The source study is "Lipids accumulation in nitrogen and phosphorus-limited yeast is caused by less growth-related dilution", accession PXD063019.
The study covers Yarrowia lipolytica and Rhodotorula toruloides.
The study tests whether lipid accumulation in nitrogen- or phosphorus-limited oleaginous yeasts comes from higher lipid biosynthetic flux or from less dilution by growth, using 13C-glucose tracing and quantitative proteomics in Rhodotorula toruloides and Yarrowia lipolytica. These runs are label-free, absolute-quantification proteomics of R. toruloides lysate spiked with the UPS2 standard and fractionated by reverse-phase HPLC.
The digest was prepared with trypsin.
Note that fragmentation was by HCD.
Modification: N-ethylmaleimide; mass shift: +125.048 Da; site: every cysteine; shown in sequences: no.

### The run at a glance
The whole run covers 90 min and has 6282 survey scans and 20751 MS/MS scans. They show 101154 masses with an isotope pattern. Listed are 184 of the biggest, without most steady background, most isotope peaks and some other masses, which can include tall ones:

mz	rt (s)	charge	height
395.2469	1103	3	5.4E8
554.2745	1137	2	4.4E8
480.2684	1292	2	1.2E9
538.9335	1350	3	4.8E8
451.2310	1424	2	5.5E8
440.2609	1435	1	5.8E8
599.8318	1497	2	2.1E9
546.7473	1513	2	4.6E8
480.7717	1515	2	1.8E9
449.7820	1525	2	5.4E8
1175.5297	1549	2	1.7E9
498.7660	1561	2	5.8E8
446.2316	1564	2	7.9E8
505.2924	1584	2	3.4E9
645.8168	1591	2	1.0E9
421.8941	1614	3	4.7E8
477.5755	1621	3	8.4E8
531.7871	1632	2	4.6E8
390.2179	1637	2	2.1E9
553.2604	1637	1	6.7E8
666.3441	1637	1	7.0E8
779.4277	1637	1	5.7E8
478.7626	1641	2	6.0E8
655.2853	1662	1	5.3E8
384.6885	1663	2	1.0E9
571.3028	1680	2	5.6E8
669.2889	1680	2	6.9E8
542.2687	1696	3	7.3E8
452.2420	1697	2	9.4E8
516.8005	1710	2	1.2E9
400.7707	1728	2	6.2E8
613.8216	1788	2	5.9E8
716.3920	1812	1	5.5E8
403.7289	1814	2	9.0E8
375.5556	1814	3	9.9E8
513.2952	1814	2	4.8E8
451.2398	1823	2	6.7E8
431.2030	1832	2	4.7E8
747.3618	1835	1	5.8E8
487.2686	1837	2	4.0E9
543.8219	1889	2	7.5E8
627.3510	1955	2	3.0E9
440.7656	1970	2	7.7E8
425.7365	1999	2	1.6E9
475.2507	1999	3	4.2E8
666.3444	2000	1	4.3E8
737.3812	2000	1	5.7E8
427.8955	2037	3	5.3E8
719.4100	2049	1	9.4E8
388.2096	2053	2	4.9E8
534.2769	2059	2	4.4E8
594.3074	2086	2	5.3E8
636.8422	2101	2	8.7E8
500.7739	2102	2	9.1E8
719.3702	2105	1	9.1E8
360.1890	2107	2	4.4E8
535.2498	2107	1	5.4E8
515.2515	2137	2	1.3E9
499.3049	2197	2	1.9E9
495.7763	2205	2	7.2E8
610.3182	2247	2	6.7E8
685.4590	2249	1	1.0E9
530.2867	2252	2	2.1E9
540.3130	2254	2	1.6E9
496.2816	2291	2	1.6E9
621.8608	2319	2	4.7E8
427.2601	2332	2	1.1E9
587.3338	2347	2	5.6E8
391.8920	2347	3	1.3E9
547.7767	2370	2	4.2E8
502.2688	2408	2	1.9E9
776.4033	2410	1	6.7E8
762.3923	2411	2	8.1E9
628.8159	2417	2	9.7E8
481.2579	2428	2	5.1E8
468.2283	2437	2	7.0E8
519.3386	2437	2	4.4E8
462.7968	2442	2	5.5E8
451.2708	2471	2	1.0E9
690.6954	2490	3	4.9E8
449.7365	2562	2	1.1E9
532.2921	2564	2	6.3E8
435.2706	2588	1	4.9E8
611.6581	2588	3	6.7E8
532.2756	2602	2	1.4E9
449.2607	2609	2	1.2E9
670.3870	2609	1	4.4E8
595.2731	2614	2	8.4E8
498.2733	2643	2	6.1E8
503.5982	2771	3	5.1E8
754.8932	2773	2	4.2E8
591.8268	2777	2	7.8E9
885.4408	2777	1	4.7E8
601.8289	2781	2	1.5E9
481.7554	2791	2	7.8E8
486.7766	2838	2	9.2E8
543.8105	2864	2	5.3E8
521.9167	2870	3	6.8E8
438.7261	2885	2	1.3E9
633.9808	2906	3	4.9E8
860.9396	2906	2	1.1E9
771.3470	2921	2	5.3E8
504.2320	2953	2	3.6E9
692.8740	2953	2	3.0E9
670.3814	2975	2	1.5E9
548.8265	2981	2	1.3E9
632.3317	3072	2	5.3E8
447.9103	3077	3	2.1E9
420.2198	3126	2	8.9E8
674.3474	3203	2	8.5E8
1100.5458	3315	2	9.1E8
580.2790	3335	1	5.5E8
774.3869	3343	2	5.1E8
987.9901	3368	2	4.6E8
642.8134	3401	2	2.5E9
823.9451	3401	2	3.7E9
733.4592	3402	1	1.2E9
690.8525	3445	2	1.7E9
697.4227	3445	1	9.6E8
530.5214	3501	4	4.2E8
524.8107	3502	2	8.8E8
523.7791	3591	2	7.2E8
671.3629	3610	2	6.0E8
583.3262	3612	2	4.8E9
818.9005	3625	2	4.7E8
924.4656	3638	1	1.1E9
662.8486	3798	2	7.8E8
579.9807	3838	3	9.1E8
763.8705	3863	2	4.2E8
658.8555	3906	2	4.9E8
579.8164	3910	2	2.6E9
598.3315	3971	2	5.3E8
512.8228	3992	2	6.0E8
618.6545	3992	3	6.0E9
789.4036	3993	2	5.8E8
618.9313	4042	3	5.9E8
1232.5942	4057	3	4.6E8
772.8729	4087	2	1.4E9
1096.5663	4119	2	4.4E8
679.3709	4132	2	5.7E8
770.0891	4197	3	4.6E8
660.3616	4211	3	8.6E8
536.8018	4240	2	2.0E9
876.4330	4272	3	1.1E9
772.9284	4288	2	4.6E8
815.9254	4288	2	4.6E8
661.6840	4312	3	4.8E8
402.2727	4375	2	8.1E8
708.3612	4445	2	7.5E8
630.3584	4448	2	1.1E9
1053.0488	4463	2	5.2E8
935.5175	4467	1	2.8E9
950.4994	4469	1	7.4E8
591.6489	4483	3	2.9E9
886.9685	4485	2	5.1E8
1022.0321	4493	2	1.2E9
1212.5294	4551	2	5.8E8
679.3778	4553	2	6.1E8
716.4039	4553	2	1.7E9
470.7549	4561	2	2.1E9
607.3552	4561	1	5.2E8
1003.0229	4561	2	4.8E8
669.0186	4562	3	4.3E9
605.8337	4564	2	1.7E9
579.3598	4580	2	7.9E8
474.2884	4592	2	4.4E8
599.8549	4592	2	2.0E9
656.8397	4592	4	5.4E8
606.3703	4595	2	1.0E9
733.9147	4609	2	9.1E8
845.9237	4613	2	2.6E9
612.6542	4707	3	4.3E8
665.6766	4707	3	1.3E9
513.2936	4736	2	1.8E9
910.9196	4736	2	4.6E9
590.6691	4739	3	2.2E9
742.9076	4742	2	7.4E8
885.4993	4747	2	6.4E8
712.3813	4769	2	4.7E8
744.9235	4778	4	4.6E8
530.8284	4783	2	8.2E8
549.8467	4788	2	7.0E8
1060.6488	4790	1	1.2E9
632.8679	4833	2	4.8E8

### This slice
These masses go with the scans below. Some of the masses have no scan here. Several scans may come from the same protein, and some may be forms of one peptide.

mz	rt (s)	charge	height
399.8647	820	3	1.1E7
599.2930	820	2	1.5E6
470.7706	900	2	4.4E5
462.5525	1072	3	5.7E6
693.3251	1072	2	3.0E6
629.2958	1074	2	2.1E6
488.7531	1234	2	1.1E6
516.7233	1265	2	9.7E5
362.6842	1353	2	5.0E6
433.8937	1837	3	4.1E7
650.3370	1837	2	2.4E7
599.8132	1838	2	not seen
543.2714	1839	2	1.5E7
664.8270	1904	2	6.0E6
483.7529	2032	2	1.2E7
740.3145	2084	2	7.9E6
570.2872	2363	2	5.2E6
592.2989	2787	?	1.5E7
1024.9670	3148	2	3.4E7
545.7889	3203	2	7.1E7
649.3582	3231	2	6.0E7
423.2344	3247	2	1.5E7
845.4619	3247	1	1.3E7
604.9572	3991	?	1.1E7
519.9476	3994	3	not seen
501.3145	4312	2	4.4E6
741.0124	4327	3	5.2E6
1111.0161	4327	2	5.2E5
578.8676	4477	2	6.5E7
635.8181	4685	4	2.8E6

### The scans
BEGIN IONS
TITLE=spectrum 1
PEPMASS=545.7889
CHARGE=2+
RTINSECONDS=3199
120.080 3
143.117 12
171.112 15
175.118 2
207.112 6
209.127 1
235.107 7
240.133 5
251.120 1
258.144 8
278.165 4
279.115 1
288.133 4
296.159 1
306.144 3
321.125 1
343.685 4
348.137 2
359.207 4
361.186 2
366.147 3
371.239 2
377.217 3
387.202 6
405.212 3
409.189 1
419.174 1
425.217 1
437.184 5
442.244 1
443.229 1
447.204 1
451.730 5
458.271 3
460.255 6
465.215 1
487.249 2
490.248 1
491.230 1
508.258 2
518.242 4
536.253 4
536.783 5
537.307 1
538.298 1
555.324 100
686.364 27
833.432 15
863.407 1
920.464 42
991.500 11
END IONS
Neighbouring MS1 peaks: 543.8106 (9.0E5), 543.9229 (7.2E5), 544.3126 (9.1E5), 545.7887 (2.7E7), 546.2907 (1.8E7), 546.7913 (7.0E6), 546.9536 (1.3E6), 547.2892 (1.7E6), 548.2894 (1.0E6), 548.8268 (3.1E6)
Peptide: VASFMPSPVR
Conf.: firm, 99%
Other contenders: none
From: Capsular associated protein (FGENESH: predicted gene_6.352, A0A0K3CCT8)
Fragment assignments:
m/z 175.12: y1
m/z 371.24: y3
m/z 458.27: y4
m/z 555.32: y5
m/z 278.17: y5(2+)
m/z 686.36: y6
m/z 343.69: y6(2+)
m/z 833.43: y7
m/z 920.46: y8
m/z 991.50: y9
m/z 171.11: b2
m/z 258.14: b3
m/z 405.21: b4
m/z 536.25: b5
m/z 537.31: y5-H2O
m/z 538.30: y5-NH3
m/z 451.73: y8-H2O(2+)
m/z 487.25: y9-H2O(2+)
m/z 240.13: b3-H2O
m/z 387.20: b4-H2O
m/z 518.24: b5-H2O
m/z 143.12: a2
m/z 377.22: a4
m/z 508.26: a5
m/z 536.78: p-H2O(2+)
m/z 207.11: internal-SF-CO
m/z 235.11: internal-SF
m/z 251.12: internal-FM-CO
m/z 279.12: internal-FM
m/z 288.13: internal-ASF-H2O
m/z 306.14: internal-ASF
m/z 348.14: internal-SFM-H2O
m/z 366.15: internal-SFM
m/z 437.18: internal-ASFM
m/z 120.08: imm F

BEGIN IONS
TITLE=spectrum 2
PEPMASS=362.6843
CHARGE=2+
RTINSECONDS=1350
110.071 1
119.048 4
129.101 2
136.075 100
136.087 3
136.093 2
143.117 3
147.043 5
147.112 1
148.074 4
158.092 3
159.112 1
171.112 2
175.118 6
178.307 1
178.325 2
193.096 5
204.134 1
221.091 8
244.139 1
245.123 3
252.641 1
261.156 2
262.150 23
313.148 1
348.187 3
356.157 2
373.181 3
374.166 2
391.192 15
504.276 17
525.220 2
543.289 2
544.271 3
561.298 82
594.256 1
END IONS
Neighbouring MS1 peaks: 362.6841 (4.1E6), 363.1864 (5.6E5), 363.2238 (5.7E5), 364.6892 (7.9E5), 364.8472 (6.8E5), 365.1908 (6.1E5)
Peptide: YVNSGGK
Conf.: firm, 98%
Other contenders: none
From: Uncharacterized protein (YALI1_E29221g, A0A1D8NJX4, Yarrowia lipolytica)
Fragment assignments:
m/z 147.11: y1
m/z 204.13: y2
m/z 261.16: y3
m/z 348.19: y4
m/z 561.30: y6
m/z 129.10: y1-H2O
m/z 543.29: y6-H2O
m/z 544.27: y6-NH3
m/z 136.08: imm Y

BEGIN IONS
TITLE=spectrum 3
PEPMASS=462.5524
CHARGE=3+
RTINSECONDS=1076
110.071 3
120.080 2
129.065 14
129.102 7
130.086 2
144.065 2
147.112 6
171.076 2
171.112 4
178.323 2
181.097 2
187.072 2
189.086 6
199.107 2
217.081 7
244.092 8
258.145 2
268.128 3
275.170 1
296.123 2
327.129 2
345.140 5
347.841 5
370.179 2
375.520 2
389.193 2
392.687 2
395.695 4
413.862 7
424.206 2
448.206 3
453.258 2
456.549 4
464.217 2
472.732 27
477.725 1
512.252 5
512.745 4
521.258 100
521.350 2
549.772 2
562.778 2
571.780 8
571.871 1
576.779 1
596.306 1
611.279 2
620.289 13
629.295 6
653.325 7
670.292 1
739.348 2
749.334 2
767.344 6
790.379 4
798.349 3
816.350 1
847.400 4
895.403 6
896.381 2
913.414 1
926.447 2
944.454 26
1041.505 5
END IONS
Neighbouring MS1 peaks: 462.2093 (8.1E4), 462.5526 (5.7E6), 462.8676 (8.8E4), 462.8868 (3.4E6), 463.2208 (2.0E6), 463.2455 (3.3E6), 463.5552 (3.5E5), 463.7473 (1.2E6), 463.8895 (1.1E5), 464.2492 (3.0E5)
Peptide: GADTPPGHGSSFQK
Conf.: firm, 99%
Other contenders: none
From: Capsular associated protein (FGENESH: predicted gene_6.352, A0A0K3CCT8)
Fragment assignments:
m/z 147.11: y1
m/z 275.17: y2
m/z 596.31: y5
m/z 653.33: y6
m/z 790.38: y7
m/z 395.70: y7(2+)
m/z 847.40: y8
m/z 424.21: y8(2+)
m/z 944.45: y9
m/z 472.73: y9(2+)
m/z 1041.51: y10
m/z 521.26: y10(2+)
m/z 571.78: y11(2+)
m/z 629.30: y12(2+)
m/z 129.07: b2
m/z 244.09: b3
m/z 345.14: b4
m/z 129.10: y1-H2O
m/z 130.09: y1-NH3
m/z 258.15: y2-NH3
m/z 926.45: y9-H2O
m/z 464.22: y9-NH3(2+)
m/z 512.25: y10-H2O(2+)
m/z 512.75: y10-NH3(2+)
m/z 562.78: y11-H2O(2+)
m/z 620.29: y12-H2O(2+)
m/z 327.13: b4-H2O
m/z 456.55: p-H2O(3+)
m/z 171.11: internal-TP-CO
m/z 181.10: internal-TP-H2O
m/z 187.07: internal-AD
m/z 189.09: internal-DT-CO
m/z 199.11: internal-TP
m/z 217.08: internal-DT
m/z 389.19: internal-PPGH
m/z 110.07: imm H
m/z 120.08: imm F

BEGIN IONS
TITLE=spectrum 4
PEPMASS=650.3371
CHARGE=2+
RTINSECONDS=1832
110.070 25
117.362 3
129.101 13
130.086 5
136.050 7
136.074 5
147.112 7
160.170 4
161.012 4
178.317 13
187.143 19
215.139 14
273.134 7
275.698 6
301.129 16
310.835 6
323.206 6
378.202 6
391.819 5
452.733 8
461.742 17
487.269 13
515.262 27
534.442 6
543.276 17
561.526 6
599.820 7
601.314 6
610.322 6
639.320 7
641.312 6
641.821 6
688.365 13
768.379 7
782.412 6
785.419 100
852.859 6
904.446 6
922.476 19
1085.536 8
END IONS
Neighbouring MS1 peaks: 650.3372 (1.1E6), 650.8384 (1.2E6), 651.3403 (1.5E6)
Peptide: TLYHPGLAEGNK
Conf.: firm, 99%
Other contenders: none
From: Nucleolar protein 14 (AAT19DRAFT_13905, A0A2T0AA50)
Fragment assignments:
m/z 147.11: y1
m/z 688.37: y7
m/z 785.42: y8
m/z 922.48: y9
m/z 461.74: y9(2+)
m/z 1085.54: y10
m/z 543.28: y10(2+)
m/z 599.82: y11(2+)
m/z 215.14: b2
m/z 378.20: b3
m/z 515.26: b4
m/z 782.41: b7
m/z 129.10: y1-H2O
m/z 130.09: y1-NH3
m/z 768.38: y8-NH3
m/z 452.73: y9-H2O(2+)
m/z 187.14: a2
m/z 487.27: a4
m/z 641.82: p-NH3(2+)
m/z 273.13: internal-YH-CO
m/z 301.13: internal-YH
m/z 110.07: imm H
m/z 136.07: imm Y

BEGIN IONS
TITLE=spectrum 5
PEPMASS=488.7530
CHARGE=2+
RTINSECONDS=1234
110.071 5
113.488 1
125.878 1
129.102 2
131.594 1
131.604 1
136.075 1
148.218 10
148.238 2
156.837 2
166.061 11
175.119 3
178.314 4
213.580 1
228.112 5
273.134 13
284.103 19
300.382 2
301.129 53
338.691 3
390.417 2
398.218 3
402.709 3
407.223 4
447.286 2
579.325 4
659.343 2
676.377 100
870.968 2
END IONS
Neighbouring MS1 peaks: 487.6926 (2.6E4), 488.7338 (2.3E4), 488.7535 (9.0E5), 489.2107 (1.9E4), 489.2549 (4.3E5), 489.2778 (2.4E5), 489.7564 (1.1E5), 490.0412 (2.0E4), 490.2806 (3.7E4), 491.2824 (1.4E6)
Peptide: YHPAVYAR
Conf.: firm, 98%
Other contenders: none
From: FGENESH: predicted gene_16.117 protein (SEY1, A0A0K3CRV0)
Fragment assignments:
m/z 175.12: y1
m/z 579.33: y5
m/z 676.38: y6
m/z 338.69: y6(2+)
m/z 407.22: y7(2+)
m/z 301.13: b2
m/z 273.13: a2
m/z 110.07: imm H
m/z 136.08: imm Y

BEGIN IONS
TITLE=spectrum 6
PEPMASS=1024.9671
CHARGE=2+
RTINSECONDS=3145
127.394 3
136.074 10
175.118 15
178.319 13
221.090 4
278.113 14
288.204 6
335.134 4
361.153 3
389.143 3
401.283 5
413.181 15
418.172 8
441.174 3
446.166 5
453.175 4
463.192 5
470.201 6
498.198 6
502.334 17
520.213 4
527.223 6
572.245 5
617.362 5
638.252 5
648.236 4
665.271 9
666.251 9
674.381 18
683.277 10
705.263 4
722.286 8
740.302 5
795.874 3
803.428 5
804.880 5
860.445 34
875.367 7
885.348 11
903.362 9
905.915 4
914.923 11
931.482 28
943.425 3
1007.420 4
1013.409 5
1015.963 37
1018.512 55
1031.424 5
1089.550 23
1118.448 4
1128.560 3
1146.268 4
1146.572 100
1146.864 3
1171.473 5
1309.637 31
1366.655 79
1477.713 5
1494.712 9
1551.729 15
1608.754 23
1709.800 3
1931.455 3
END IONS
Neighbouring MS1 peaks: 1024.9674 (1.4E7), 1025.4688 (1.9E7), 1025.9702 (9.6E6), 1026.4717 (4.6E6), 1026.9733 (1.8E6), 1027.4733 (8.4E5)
Peptide: YGGYGGQGYGASAGEGDTLLR
Conf.: firm, 99%
Other contenders: none
From: Capsular associated protein (FGENESH: predicted gene_6.352, A0A0K3CCT8)
Fragment assignments:
m/z 175.12: y1
m/z 288.20: y2
m/z 401.28: y3
m/z 502.33: y4
m/z 617.36: y5
m/z 674.38: y6
m/z 803.43: y7
m/z 860.45: y8
m/z 931.48: y9
m/z 1018.51: y10
m/z 1089.55: y11
m/z 1146.57: y12
m/z 1309.64: y13
m/z 1366.66: y14
m/z 1494.71: y15
m/z 1551.73: y16
m/z 1608.75: y17
m/z 804.88: y17(2+)
m/z 914.92: y19(2+)
m/z 943.43: y20(2+)
m/z 221.09: b2
m/z 278.11: b3
m/z 441.17: b4
m/z 498.20: b5
m/z 683.28: b7
m/z 740.30: b8
m/z 903.36: b9
m/z 1031.42: b11
m/z 1118.45: b12
m/z 1128.56: y12-H2O
m/z 795.87: y17-H2O(2+)
m/z 905.92: y19-H2O(2+)
m/z 665.27: b7-H2O
m/z 666.25: b7-NH3
m/z 722.29: b8-H2O
m/z 885.35: b9-H2O
m/z 1013.41: b11-H2O
m/z 1171.47: b13-H2O
m/z 413.18: a4
m/z 470.20: a5
m/z 875.37: a9
m/z 1015.96: p-H2O(2+)
m/z 335.13: internal-GGYG
m/z 136.07: imm Y

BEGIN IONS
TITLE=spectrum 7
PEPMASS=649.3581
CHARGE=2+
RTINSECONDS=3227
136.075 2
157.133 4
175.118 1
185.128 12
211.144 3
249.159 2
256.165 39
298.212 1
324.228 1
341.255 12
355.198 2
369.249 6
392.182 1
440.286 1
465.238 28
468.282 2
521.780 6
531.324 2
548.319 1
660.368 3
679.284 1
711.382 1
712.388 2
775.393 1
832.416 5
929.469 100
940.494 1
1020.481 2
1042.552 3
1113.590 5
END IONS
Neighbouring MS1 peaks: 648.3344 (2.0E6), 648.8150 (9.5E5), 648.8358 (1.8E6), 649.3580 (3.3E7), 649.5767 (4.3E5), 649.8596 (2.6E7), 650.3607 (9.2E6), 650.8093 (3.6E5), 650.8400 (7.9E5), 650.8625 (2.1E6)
Peptide: LAALPGDESGIVR
Conf.: firm, 99%
Other contenders: none
From: Elongation factor 1 alpha-like protein (FGENESH: predicted gene_6.338, A0A0K3CGA3)
Fragment assignments:
m/z 175.12: y1
m/z 531.32: y5
m/z 660.37: y6
m/z 775.39: y7
m/z 832.42: y8
m/z 929.47: y9
m/z 465.24: y9(2+)
m/z 1042.55: y10
m/z 521.78: y10(2+)
m/z 1113.59: y11
m/z 185.13: b2
m/z 256.17: b3
m/z 369.25: b4
m/z 157.13: a2
m/z 341.26: a4
m/z 211.14: internal-LP

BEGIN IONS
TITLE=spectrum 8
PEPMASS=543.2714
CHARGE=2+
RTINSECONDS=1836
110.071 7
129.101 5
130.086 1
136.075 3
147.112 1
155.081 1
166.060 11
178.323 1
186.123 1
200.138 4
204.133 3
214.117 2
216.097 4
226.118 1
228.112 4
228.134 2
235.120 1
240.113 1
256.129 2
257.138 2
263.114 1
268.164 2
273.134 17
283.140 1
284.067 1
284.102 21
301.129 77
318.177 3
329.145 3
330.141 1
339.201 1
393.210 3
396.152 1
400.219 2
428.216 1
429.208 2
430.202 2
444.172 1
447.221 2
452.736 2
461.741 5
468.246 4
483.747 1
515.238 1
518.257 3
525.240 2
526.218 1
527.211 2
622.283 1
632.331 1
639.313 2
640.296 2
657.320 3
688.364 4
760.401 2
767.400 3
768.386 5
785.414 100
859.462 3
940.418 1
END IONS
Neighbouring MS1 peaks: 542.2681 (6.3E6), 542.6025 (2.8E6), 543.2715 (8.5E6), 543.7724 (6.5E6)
Compared with scan 4, this peptide measures about 214.13 Da lighter. The two peak together, so the shorter may have broken off the longer in the ion source. Shared peaks include scan 4's y1, y7, y8 and y9(2+). Shifted by that mass: scan 4's b4 to 301.13 (b2 here).
Peptide: YHPGLAEGNK
Conf.: firm, 98%
Other contenders: none
From: Nucleolar protein 14 (AAT19DRAFT_13905, A0A2T0AA50)
Fragment assignments:
m/z 147.11: y1
m/z 318.18: y3
m/z 447.22: y4
m/z 518.26: y5
m/z 688.36: y7
m/z 785.41: y8
m/z 393.21: y8(2+)
m/z 461.74: y9(2+)
m/z 301.13: b2
m/z 639.31: b6
m/z 129.10: y1-H2O
m/z 130.09: y1-NH3
m/z 429.21: y4-H2O
m/z 767.40: y8-H2O
m/z 768.39: y8-NH3
m/z 452.74: y9-H2O(2+)
m/z 273.13: a2
m/z 155.08: internal-PG
m/z 235.12: internal-HP
m/z 268.16: internal-PGL
m/z 339.20: internal-PGLA
m/z 468.25: internal-PGLAE
m/z 110.07: imm H
m/z 136.08: imm Y

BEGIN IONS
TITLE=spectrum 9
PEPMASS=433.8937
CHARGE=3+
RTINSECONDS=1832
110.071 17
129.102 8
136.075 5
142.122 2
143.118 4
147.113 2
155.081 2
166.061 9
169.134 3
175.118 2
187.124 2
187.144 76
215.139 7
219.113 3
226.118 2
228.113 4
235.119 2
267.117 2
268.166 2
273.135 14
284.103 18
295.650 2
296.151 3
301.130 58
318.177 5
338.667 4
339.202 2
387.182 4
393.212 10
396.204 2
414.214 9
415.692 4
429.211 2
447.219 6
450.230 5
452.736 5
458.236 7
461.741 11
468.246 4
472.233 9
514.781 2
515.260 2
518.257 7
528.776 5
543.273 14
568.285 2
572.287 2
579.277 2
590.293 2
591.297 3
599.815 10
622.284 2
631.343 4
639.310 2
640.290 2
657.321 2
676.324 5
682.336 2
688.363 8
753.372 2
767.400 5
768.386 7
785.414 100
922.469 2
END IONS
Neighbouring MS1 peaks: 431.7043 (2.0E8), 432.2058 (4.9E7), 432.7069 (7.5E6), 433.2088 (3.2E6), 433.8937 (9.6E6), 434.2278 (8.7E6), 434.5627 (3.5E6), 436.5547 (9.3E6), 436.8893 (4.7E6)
Same neutral mass as scan 4, at another charge and at about the same time. Shared peaks include scan 4's b4, y1, y7, y8, y9, y9(2+), y10(2+) and y11(2+).
Peptide: TLYHPGLAEGNK
Conf.: firm, 99%
Other contenders: none
From: Nucleolar protein 14 (AAT19DRAFT_13905, A0A2T0AA50)
Fragment assignments:
m/z 147.11: y1
m/z 318.18: y3
m/z 447.22: y4
m/z 518.26: y5
m/z 631.34: y6
m/z 688.36: y7
m/z 785.41: y8
m/z 393.21: y8(2+)
m/z 922.47: y9
m/z 461.74: y9(2+)
m/z 543.27: y10(2+)
m/z 599.82: y11(2+)
m/z 215.14: b2
m/z 515.26: b4
m/z 129.10: y1-H2O
m/z 429.21: y4-H2O
m/z 767.40: y8-H2O
m/z 768.39: y8-NH3
m/z 452.74: y9-H2O(2+)
m/z 591.30: y11-NH3(2+)
m/z 568.29: b11-H2O(2+)
m/z 187.14: a2
m/z 155.08: internal-PG
m/z 235.12: internal-HP
m/z 268.17: internal-PGL
m/z 273.14: internal-YH-CO
m/z 301.13: internal-YH
m/z 339.20: internal-PGLA
m/z 414.21: internal-LYH
m/z 468.25: internal-PGLAE
m/z 110.07: imm H
m/z 136.08: imm Y

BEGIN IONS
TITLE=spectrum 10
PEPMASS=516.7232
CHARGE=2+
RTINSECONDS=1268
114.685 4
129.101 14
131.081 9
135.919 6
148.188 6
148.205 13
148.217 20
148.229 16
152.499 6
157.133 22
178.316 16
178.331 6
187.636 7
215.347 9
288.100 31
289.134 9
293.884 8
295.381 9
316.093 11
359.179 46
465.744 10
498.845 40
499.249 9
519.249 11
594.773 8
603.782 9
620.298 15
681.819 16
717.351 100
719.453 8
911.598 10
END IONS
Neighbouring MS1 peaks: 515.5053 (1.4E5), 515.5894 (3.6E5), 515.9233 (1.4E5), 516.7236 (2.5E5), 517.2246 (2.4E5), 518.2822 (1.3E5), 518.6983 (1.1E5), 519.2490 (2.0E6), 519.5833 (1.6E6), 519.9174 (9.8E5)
Peptide: SCPTDSAAR
Conf.: fair, 70%
Other contenders: none
From: Capsular associated protein (FGENESH: predicted gene_6.352, A0A0K3CCT8), if the peptide is right
Fragment assignments:
m/z 519.25: y5
m/z 620.30: y6
m/z 717.35: y7
m/z 359.18: y7(2+)
m/z 316.09: b2
m/z 288.10: a2

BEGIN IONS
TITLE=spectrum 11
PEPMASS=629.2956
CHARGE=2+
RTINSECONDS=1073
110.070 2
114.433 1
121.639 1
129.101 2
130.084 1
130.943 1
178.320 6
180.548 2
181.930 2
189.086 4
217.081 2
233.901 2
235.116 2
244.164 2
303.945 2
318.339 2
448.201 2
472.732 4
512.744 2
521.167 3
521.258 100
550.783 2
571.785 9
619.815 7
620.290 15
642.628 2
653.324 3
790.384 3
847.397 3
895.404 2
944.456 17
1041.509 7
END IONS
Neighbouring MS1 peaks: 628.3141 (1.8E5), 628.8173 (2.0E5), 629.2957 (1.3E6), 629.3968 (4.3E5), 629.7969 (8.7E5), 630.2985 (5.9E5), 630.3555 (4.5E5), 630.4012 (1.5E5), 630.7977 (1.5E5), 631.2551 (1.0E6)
Relative to scan 3, the neutral mass is about 128.06 Da lighter. The two peak together, so the shorter may have broken off the longer in the ion source. The peaks in common include scan 3's y6, y7, y8, y9, y9(2+), y10, y10(2+) and y11(2+). Shifted by that mass: scan 3's b4 to 217.08 (b2 here).
Peptide: DTPPGHGSSFQK
Conf.: firm, 99%
Other contenders: none
From: Capsular associated protein (FGENESH: predicted gene_6.352, A0A0K3CCT8)
Fragment assignments:
m/z 653.32: y6
m/z 790.38: y7
m/z 847.40: y8
m/z 944.46: y9
m/z 472.73: y9(2+)
m/z 1041.51: y10
m/z 521.26: y10(2+)
m/z 571.79: y11(2+)
m/z 217.08: b2
m/z 129.10: y1-H2O
m/z 130.08: y1-NH3
m/z 512.74: y10-NH3(2+)
m/z 189.09: a2
m/z 620.29: p-H2O(2+)
m/z 110.07: imm H

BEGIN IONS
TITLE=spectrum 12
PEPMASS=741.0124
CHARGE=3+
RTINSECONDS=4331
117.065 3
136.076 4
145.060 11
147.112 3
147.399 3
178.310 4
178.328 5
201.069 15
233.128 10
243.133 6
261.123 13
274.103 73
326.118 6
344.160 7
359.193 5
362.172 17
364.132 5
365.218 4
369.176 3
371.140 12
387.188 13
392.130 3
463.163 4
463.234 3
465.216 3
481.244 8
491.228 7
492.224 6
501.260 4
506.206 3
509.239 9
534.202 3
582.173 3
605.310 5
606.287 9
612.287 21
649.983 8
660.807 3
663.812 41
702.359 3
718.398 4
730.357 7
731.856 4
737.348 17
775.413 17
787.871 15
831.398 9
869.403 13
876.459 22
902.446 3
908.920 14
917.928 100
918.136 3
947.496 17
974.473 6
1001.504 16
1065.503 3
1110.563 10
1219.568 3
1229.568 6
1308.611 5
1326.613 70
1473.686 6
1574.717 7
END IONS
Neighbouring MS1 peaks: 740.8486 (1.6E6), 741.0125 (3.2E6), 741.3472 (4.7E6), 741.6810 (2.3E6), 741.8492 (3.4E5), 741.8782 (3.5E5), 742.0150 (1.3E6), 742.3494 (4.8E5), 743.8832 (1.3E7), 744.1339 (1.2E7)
Peptide: SGELPYTFPCPTTHAEFAK
Conf.: firm, 99%
Other contenders: none
From: Nucleolar protein 14 (AAT19DRAFT_13905, A0A2T0AA50)
Fragment assignments:
m/z 147.11: y1
m/z 365.22: y3
m/z 702.36: y6
m/z 1001.50: y9
m/z 501.26: y9(2+)
m/z 1229.57: y10
m/z 1326.61: y11
m/z 663.81: y11(2+)
m/z 1473.69: y12
m/z 737.35: y12(2+)
m/z 1574.72: y13
m/z 787.87: y13(2+)
m/z 869.40: y14(2+)
m/z 917.93: y15(2+)
m/z 974.47: y16(2+)
m/z 649.98: y16(3+)
m/z 145.06: b2
m/z 274.10: b3
m/z 387.19: b4
m/z 606.29: y10-H2O(2+)
m/z 1308.61: y11-H2O
m/z 908.92: y15-H2O(2+)
m/z 369.18: b4-H2O
m/z 117.07: a2
m/z 359.19: a4
m/z 233.13: internal-PY-CO
m/z 243.13: internal-EL
m/z 261.12: internal-PY
m/z 326.12: internal-PC
m/z 344.16: internal-PYT-H2O
m/z 362.17: internal-PYT
m/z 509.24: internal-PYTF
m/z 136.08: imm Y

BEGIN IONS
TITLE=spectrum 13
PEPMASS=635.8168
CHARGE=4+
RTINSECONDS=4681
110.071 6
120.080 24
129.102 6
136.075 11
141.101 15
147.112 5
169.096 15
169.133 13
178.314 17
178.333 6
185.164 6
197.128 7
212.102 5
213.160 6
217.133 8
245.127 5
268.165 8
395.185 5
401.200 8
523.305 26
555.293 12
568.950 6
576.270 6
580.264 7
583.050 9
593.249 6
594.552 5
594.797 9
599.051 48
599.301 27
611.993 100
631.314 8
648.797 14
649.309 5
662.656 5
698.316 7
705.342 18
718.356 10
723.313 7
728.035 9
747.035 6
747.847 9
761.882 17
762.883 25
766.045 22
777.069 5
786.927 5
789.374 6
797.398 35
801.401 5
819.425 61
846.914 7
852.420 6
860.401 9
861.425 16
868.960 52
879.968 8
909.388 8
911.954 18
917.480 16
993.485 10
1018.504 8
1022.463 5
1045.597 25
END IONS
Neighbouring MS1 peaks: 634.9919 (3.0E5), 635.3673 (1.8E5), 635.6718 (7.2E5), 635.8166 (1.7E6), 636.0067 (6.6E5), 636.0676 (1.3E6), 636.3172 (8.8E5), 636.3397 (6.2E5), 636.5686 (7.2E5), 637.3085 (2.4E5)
Peptide: FPGGPVYTQALLHHIWM(ox)ESQGR
Conf.: firm, 99%
Other contenders: none
From: Salivary gland secretion 1 (FGENESH: predicted gene_10.133, A0A0K3CLX0)
Fragment assignments:
m/z 576.27: y5
m/z 723.31: y6
m/z 909.39: y7
m/z 1022.46: y8
m/z 580.26: y9(2+)
m/z 648.80: y10(2+)
m/z 705.34: y11(2+)
m/z 761.88: y12(2+)
m/z 797.40: y13(2+)
m/z 861.43: y14(2+)
m/z 911.95: y15(2+)
m/z 993.49: y16(2+)
m/z 662.66: y16(3+)
m/z 728.04: y18(3+)
m/z 747.04: y19(3+)
m/z 766.05: y20(3+)
m/z 599.05: y21(4+)
m/z 245.13: b2
m/z 555.29: b6
m/z 718.36: b7
m/z 1018.50: b10
m/z 789.37: b21(3+)
m/z 852.42: y14-H2O(2+)
m/z 801.40: b8-H2O
m/z 217.13: a2
m/z 631.31: p-H2O(4+)
m/z 212.10: internal-PGG
m/z 110.07: imm H
m/z 120.08: imm F
m/z 136.08: imm Y
m/z 599.30: y21(4+) iso1

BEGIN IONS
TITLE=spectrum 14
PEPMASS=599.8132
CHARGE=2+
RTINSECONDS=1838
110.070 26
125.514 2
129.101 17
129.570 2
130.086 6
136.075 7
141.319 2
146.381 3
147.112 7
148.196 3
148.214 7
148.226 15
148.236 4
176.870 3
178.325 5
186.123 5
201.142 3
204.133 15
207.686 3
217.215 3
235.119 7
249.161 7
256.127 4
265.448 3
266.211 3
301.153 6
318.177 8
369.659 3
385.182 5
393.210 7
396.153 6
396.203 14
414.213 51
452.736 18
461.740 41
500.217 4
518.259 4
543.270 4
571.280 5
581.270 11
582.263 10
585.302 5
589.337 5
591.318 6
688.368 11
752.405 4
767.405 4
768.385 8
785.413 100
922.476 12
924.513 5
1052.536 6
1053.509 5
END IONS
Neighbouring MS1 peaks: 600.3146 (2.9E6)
Against scan 9, the neutral mass is about 101.05 Da lighter. Recurring here: that scan's y3, y5, y7, y8, y8(2+), y9, y9(2+) and y10(2+). Shifted by that mass: that scan's b4 to 414.21 (b3 here).
Peptide: LYHPGLAEGNK
Conf.: firm, 98%
Other contenders: none
From: Nucleolar protein 14 (AAT19DRAFT_13905, A0A2T0AA50)
Fragment assignments:
m/z 147.11: y1
m/z 318.18: y3
m/z 518.26: y5
m/z 688.37: y7
m/z 785.41: y8
m/z 393.21: y8(2+)
m/z 922.48: y9
m/z 461.74: y9(2+)
m/z 543.27: y10(2+)
m/z 414.21: b3
m/z 752.41: b7
m/z 129.10: y1-H2O
m/z 130.09: y1-NH3
m/z 301.15: y3-NH3
m/z 767.41: y8-H2O
m/z 768.39: y8-NH3
m/z 452.74: y9-H2O(2+)
m/z 396.20: b3-H2O
m/z 249.16: a2
m/z 235.12: internal-HP
m/z 110.07: imm H
m/z 136.08: imm Y

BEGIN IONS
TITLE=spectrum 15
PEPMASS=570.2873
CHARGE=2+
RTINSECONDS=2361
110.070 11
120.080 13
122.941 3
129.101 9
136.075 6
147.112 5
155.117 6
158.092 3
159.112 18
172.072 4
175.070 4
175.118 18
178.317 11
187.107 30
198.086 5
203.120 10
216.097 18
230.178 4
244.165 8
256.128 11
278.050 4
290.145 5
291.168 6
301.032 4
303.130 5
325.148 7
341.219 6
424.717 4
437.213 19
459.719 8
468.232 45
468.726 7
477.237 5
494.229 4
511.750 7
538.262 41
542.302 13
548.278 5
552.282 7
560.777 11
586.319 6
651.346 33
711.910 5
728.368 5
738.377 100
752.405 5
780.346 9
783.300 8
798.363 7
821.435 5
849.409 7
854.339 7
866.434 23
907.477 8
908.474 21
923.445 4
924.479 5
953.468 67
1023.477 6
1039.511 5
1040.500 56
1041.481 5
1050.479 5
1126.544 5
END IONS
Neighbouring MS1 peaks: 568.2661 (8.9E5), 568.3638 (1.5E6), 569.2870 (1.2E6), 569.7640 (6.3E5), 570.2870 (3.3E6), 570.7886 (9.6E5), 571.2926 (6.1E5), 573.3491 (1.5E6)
Peptide: VSSQSLTFDR
Conf.: firm, 99%
Other contenders: none
From: Capsular associated protein (FGENESH: predicted gene_6.352, A0A0K3CCT8)
Fragment assignments:
m/z 175.12: y1
m/z 290.15: y2
m/z 437.21: y3
m/z 538.26: y4
m/z 651.35: y5
m/z 738.38: y6
m/z 866.43: y7
m/z 953.47: y8
m/z 477.24: y8(2+)
m/z 1040.50: y9
m/z 187.11: b2
m/z 158.09: y1-NH3
m/z 849.41: y7-NH3
m/z 424.72: y7-H2O(2+)
m/z 468.23: y8-H2O(2+)
m/z 468.73: y8-NH3(2+)
m/z 1023.48: y9-NH3
m/z 511.75: y9-H2O(2+)
m/z 256.13: b3-H2O
m/z 159.11: a2
m/z 175.07: internal-SS
m/z 198.09: internal-SQ-H2O
m/z 216.10: internal-SQ
m/z 303.13: internal-SSQ
m/z 120.08: imm F

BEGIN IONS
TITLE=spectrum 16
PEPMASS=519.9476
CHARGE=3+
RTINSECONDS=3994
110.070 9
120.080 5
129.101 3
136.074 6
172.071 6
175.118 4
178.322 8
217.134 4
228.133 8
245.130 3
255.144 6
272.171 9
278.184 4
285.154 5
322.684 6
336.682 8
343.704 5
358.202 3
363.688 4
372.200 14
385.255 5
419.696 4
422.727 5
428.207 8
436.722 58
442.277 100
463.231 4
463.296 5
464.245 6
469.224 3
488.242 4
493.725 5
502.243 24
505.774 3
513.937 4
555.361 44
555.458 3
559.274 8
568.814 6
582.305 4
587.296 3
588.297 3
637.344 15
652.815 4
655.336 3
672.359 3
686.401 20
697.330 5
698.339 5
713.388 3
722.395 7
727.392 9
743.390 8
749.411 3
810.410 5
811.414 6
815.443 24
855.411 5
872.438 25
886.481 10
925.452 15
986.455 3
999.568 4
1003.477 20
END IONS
Peptide: NGLHHLAEMLGLPR
Conf.: firm, 99%
Other contenders: none
From: Salivary gland secretion 1 (FGENESH: predicted gene_10.133, A0A0K3CLX0)
Fragment assignments:
m/z 175.12: y1
m/z 272.17: y2
m/z 385.26: y3
m/z 442.28: y4
m/z 555.36: y5
m/z 278.18: y5(2+)
m/z 686.40: y6
m/z 343.70: y6(2+)
m/z 815.44: y7
m/z 886.48: y8
m/z 999.57: y9
m/z 568.81: y10(2+)
m/z 637.34: y11(2+)
m/z 722.40: y13(2+)
m/z 172.07: b2
m/z 285.15: b3
m/z 559.27: b5
m/z 672.36: b6
m/z 336.68: b6(2+)
m/z 743.39: b7
m/z 372.20: b7(2+)
m/z 872.44: b8
m/z 436.72: b8(2+)
m/z 1003.48: b9
m/z 502.24: b9(2+)
m/z 587.30: b11(2+)
m/z 255.14: y2-NH3
m/z 713.39: y13-H2O(2+)
m/z 655.34: b6-NH3
m/z 363.69: b7-NH3(2+)
m/z 855.41: b8-NH3
m/z 428.21: b8-NH3(2+)
m/z 986.46: b9-NH3
m/z 493.73: b9-NH3(2+)
m/z 217.13: internal-ML-CO
m/z 245.13: internal-ML
m/z 110.07: imm H

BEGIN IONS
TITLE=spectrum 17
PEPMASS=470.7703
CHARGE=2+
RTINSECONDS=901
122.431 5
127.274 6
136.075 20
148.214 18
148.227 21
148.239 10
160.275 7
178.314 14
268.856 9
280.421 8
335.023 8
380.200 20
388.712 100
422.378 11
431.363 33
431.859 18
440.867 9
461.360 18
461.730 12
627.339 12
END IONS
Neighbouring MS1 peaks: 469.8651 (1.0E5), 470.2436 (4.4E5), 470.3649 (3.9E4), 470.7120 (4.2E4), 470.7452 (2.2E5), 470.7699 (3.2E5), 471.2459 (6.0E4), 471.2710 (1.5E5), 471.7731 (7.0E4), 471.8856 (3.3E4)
Peptide: SLLPTDVVP
Conf.: tentative, 55%
Other contenders: none
From: Ribosomal RNA-processing protein 7 C-terminal domain-containing protein (FGENESH: predicted gene_17.140, A0A0K3CVS7) (or a close relative), if the peptide is right
Fragment assignments:
m/z 627.34: b6

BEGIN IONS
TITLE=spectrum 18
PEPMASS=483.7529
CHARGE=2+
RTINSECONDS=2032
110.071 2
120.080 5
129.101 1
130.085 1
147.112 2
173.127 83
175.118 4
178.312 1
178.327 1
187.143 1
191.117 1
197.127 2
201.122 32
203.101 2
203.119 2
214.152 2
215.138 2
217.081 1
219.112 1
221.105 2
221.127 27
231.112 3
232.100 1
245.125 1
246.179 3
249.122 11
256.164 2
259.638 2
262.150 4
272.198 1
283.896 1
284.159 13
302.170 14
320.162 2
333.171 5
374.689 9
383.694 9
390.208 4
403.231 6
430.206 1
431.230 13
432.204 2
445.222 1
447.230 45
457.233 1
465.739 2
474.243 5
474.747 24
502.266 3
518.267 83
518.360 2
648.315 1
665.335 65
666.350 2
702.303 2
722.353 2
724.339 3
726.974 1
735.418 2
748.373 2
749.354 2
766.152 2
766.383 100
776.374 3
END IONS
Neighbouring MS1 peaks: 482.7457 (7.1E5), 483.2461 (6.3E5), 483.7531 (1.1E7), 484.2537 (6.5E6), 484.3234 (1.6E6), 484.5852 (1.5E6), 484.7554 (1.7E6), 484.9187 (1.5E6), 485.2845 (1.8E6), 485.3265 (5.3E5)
Peptide: SLTFAGQSR
Conf.: firm, 99%
Other contenders: none
From: Nucleolar protein 14 (AAT19DRAFT_13905, A0A2T0AA50)
Fragment assignments:
m/z 175.12: y1
m/z 262.15: y2
m/z 390.21: y3
m/z 447.23: y4
m/z 518.27: y5
m/z 259.64: y5(2+)
m/z 665.34: y6
m/z 333.17: y6(2+)
m/z 766.38: y7
m/z 383.69: y7(2+)
m/z 201.12: b2
m/z 302.17: b3
m/z 245.13: y2-NH3
m/z 430.21: y4-NH3
m/z 648.32: y6-NH3
m/z 748.37: y7-H2O
m/z 749.35: y7-NH3
m/z 374.69: y7-H2O(2+)
m/z 284.16: b3-H2O
m/z 431.23: b4-H2O
m/z 502.27: b5-H2O
m/z 173.13: a2
m/z 474.75: p-H2O(2+)
m/z 187.14: internal-LT-CO
m/z 191.12: internal-FA-CO
m/z 197.13: internal-LT-H2O
m/z 215.14: internal-LT
m/z 219.11: internal-FA
m/z 221.13: internal-TF-CO
m/z 231.11: internal-TF-H2O
m/z 249.12: internal-TF
m/z 320.16: internal-TFA
m/z 120.08: imm F

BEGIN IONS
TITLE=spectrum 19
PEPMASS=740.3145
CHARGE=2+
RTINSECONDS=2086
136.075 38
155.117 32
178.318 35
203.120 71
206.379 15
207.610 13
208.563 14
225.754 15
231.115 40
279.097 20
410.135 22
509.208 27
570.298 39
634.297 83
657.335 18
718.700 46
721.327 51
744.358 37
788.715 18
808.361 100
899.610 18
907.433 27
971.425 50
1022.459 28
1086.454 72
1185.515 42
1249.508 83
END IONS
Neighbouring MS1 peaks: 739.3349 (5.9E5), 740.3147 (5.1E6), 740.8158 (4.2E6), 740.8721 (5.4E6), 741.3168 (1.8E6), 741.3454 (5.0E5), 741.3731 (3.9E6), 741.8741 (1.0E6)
Peptide: VMYDYSSPGSAM(ox)R
Conf.: firm, 99%
Other contenders: none
From: Proteophosphoglycan ppg4 (AAT19DRAFT_11523, A0A2S9ZX09)
Fragment assignments:
m/z 634.30: y6
m/z 721.33: y7
m/z 808.36: y8
m/z 971.43: y9
m/z 1086.45: y10
m/z 1249.51: y11
m/z 231.12: b2
m/z 509.21: b4
m/z 570.30: y6-CH4SO
m/z 657.34: y7-CH4SO
m/z 744.36: y8-CH4SO
m/z 1022.46: y10-CH4SO
m/z 1185.52: y11-CH4SO
m/z 203.12: a2
m/z 279.10: internal-YD
m/z 410.14: internal-MYD
m/z 136.08: imm Y

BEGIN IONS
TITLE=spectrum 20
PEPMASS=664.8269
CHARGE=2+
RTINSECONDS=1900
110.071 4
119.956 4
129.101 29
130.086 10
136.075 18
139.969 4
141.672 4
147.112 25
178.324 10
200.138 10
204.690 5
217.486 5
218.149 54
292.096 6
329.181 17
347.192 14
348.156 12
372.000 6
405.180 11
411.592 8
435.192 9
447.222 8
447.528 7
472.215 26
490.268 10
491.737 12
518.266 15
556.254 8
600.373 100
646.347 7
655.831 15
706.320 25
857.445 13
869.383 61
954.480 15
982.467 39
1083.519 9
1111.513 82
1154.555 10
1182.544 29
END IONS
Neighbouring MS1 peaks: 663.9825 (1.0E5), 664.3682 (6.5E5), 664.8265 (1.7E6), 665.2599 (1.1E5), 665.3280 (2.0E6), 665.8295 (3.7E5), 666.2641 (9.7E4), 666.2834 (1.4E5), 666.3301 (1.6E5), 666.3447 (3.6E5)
Peptide: READAYYIEAK
Conf.: firm, 99%
Other contenders: none
From: FGENESH: predicted gene_16.117 protein (SEY1, A0A0K3CRV0)
Fragment assignments:
m/z 147.11: y1
m/z 218.15: y2
m/z 347.19: y3
m/z 857.45: y7
m/z 472.22: b4
m/z 706.32: b6
m/z 869.38: b7
m/z 435.19: b7(2+)
m/z 982.47: b8
m/z 491.74: b8(2+)
m/z 1111.51: b9
m/z 556.25: b9(2+)
m/z 1182.54: b10
m/z 129.10: y1-H2O
m/z 130.09: y1-NH3
m/z 200.14: y2-H2O
m/z 329.18: y3-H2O
m/z 1154.56: y10-H2O
m/z 1083.52: a9
m/z 655.83: p-H2O(2+)
m/z 136.08: imm Y

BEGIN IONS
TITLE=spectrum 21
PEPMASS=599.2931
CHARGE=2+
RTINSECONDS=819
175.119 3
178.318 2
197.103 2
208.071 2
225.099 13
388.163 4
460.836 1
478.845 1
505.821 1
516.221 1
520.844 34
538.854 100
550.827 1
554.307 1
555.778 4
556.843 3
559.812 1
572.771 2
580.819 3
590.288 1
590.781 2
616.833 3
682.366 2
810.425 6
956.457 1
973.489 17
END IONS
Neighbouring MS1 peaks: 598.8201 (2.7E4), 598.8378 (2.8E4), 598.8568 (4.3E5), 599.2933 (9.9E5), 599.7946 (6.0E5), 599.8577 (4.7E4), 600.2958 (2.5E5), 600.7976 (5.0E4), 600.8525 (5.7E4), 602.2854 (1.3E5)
Peptide: SHYQQELHR
Conf.: good, 95%
Other contenders: none
From: RHTO0S15e02696g1_1 (RHTO0S_15e02696g, A0A061BD09)
Fragment assignments:
m/z 175.12: y1
m/z 554.31: y4
m/z 682.37: y5
m/z 810.43: y6
m/z 973.49: y7
m/z 555.78: y8(2+)
m/z 225.10: b2
m/z 388.16: b3
m/z 516.22: b4
m/z 956.46: y7-NH3
m/z 197.10: a2
m/z 590.29: p-H2O(2+)
m/z 590.78: p-NH3(2+)

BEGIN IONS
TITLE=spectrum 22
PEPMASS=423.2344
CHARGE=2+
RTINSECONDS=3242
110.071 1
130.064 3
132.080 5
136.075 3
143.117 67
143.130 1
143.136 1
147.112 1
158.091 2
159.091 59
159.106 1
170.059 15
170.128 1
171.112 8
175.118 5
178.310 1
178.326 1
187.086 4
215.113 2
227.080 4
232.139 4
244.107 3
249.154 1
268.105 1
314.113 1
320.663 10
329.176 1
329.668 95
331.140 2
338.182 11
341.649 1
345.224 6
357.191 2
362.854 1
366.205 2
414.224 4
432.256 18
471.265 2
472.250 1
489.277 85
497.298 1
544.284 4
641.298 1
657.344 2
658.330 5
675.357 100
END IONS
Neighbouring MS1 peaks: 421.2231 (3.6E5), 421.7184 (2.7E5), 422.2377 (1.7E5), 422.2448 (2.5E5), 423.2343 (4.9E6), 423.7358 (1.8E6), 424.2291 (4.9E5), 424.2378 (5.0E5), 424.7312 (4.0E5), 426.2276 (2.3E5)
Peptide: GIWGSLGR
Conf.: firm, 99%
Other contenders: none
From: Proteophosphoglycan ppg4 (AAT19DRAFT_11523, A0A2S9ZX09)
Fragment assignments:
m/z 175.12: y1
m/z 232.14: y2
m/z 345.22: y3
m/z 432.26: y4
m/z 489.28: y5
m/z 675.36: y6
m/z 338.18: y6(2+)
m/z 171.11: b2
m/z 357.19: b3
m/z 158.09: y1-NH3
m/z 215.11: y2-NH3
m/z 471.27: y5-H2O
m/z 472.25: y5-NH3
m/z 657.34: y6-H2O
m/z 658.33: y6-NH3
m/z 329.18: y6-H2O(2+)
m/z 329.67: y6-NH3(2+)
m/z 143.12: a2
m/z 414.22: p-H2O(2+)
m/z 244.11: internal-WG
m/z 331.14: internal-WGS
m/z 159.09: imm W

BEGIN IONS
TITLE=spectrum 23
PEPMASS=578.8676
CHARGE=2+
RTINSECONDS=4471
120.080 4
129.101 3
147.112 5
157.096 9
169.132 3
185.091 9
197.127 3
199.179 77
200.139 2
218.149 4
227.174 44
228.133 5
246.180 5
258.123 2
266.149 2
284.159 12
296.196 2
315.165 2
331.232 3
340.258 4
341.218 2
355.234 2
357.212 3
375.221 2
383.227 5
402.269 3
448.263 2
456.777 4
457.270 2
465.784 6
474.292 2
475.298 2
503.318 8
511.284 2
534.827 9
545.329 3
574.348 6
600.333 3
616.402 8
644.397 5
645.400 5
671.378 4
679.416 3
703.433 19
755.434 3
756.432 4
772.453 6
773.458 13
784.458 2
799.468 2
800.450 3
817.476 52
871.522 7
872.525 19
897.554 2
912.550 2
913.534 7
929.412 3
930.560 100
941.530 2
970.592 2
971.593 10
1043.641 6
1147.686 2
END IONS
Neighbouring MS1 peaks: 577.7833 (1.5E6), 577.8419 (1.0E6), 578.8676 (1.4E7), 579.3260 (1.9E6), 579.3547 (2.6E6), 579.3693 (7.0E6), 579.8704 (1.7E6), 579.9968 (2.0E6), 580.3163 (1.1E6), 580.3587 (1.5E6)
Peptide: LIINSLTALAK
Conf.: firm, 99%
Other contenders: none
From: Uncharacterized protein (AAT19DRAFT_14177, A0A2T0AAW8)
Fragment assignments:
m/z 147.11: y1
m/z 218.15: y2
m/z 331.23: y3
m/z 402.27: y4
m/z 503.32: y5
m/z 616.40: y6
m/z 703.43: y7
m/z 817.48: y8
m/z 930.56: y9
m/z 465.78: y9(2+)
m/z 1043.64: y10
m/z 227.17: b2
m/z 340.26: b3
m/z 129.10: y1-H2O
m/z 200.14: y2-H2O
m/z 799.47: y8-H2O
m/z 800.45: y8-NH3
m/z 912.55: y9-H2O
m/z 913.53: y9-NH3
m/z 456.78: y9-H2O(2+)
m/z 457.27: y9-NH3(2+)
m/z 199.18: a2
m/z 228.13: internal-IN
m/z 315.17: internal-INS
m/z 341.22: internal-IIN
m/z 357.21: internal-TALA

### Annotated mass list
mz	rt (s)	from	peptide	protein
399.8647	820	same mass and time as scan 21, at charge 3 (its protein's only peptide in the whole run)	SHYQQELHR	RHTO0S15e02696g1_1 (A0A061BD09) (rests on one peptide)
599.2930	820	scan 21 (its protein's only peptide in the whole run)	SHYQQELHR	RHTO0S15e02696g1_1 (A0A061BD09) (rests on one peptide)
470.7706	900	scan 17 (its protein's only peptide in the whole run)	SLLPTDVVP (uncertain)	Ribosomal RNA-processing protein 7 C-terminal domain-containing protein (A0A0K3CVS7) (or a close relative), if the peptide is right (rests on one peptide)
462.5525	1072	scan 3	GADTPPGHGSSFQK	Capsular associated protein (A0A0K3CCT8)
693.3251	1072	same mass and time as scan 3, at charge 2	GADTPPGHGSSFQK	Capsular associated protein (A0A0K3CCT8)
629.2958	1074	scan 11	DTPPGHGSSFQK	Capsular associated protein (A0A0K3CCT8)
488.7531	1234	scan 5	YHPAVYAR	SEY1
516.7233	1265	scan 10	SCPTDSAAR (uncertain)	Capsular associated protein (A0A0K3CCT8), if the peptide is right
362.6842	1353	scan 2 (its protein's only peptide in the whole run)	YVNSGGK	Uncharacterized protein (A0A1D8NJX4) (rests on one peptide)
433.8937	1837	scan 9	TLYHPGLAEGNK	Nucleolar protein 14 (A0A2T0AA50)
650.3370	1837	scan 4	TLYHPGLAEGNK	Nucleolar protein 14 (A0A2T0AA50)
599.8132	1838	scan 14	LYHPGLAEGNK	Nucleolar protein 14 (A0A2T0AA50)
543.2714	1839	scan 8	YHPGLAEGNK	Nucleolar protein 14 (A0A2T0AA50)
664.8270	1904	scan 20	READAYYIEAK	SEY1
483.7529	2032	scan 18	SLTFAGQSR	Nucleolar protein 14 (A0A2T0AA50)
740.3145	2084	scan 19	VMYDYSSPGSAM(ox)R	Proteophosphoglycan ppg4 (A0A2S9ZX09)
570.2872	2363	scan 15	VSSQSLTFDR	Capsular associated protein (A0A0K3CCT8)
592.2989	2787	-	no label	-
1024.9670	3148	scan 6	YGGYGGQGYGASAGEGDTLLR	Capsular associated protein (A0A0K3CCT8)
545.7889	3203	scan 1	VASFMPSPVR	Capsular associated protein (A0A0K3CCT8)
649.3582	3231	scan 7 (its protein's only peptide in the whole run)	LAALPGDESGIVR	Elongation factor 1 alpha-like protein (A0A0K3CGA3) (rests on one peptide)
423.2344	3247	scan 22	GIWGSLGR	Proteophosphoglycan ppg4 (A0A2S9ZX09)
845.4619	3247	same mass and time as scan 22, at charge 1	GIWGSLGR	Proteophosphoglycan ppg4 (A0A2S9ZX09)
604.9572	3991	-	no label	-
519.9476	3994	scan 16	NGLHHLAEMLGLPR	Salivary gland secretion 1 (A0A0K3CLX0)
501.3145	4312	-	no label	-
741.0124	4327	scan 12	SGELPYTFPCPTTHAEFAK	Nucleolar protein 14 (A0A2T0AA50)
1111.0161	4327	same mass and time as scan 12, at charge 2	SGELPYTFPCPTTHAEFAK	Nucleolar protein 14 (A0A2T0AA50)
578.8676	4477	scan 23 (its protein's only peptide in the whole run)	LIINSLTALAK	Uncharacterized protein (A0A2T0AAW8) (rests on one peptide)
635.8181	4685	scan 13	FPGGPVYTQALLHHIWM(ox)ESQGR	Salivary gland secretion 1 (A0A0K3CLX0)

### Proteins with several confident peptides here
- Scans 1, 3, 6, 11 and 15: 5 peptides of Capsular associated protein (FGENESH: predicted gene_6.352, A0A0K3CCT8). These scans cover residues 68-88, 140-149, 179-188 and 511-524 of its 755 residues. Scan 10 may belong here too.
- Scans 4, 8, 9, 12, 14 and 18: 5 peptides of Nucleolar protein 14 (AAT19DRAFT_13905, A0A2T0AA50). These scans cover residues 577-595, 616-627 and 919-927 of its 1067 residues.
- Scans 5 and 20: 2 peptides of FGENESH: predicted gene_16.117 protein (SEY1, A0A0K3CRV0). These scans cover residues 413-420 and 733-743 of its 867 residues.
- Scans 13 and 16: 2 peptides of Salivary gland secretion 1 (FGENESH: predicted gene_10.133, A0A0K3CLX0). These scans cover residues 108-121 and 344-365 of its 401 residues.
- Scans 19 and 22: 2 peptides of Proteophosphoglycan ppg4 (AAT19DRAFT_11523, A0A2S9ZX09). These scans cover residues 547-559 and 1187-1194 of its 1197 residues.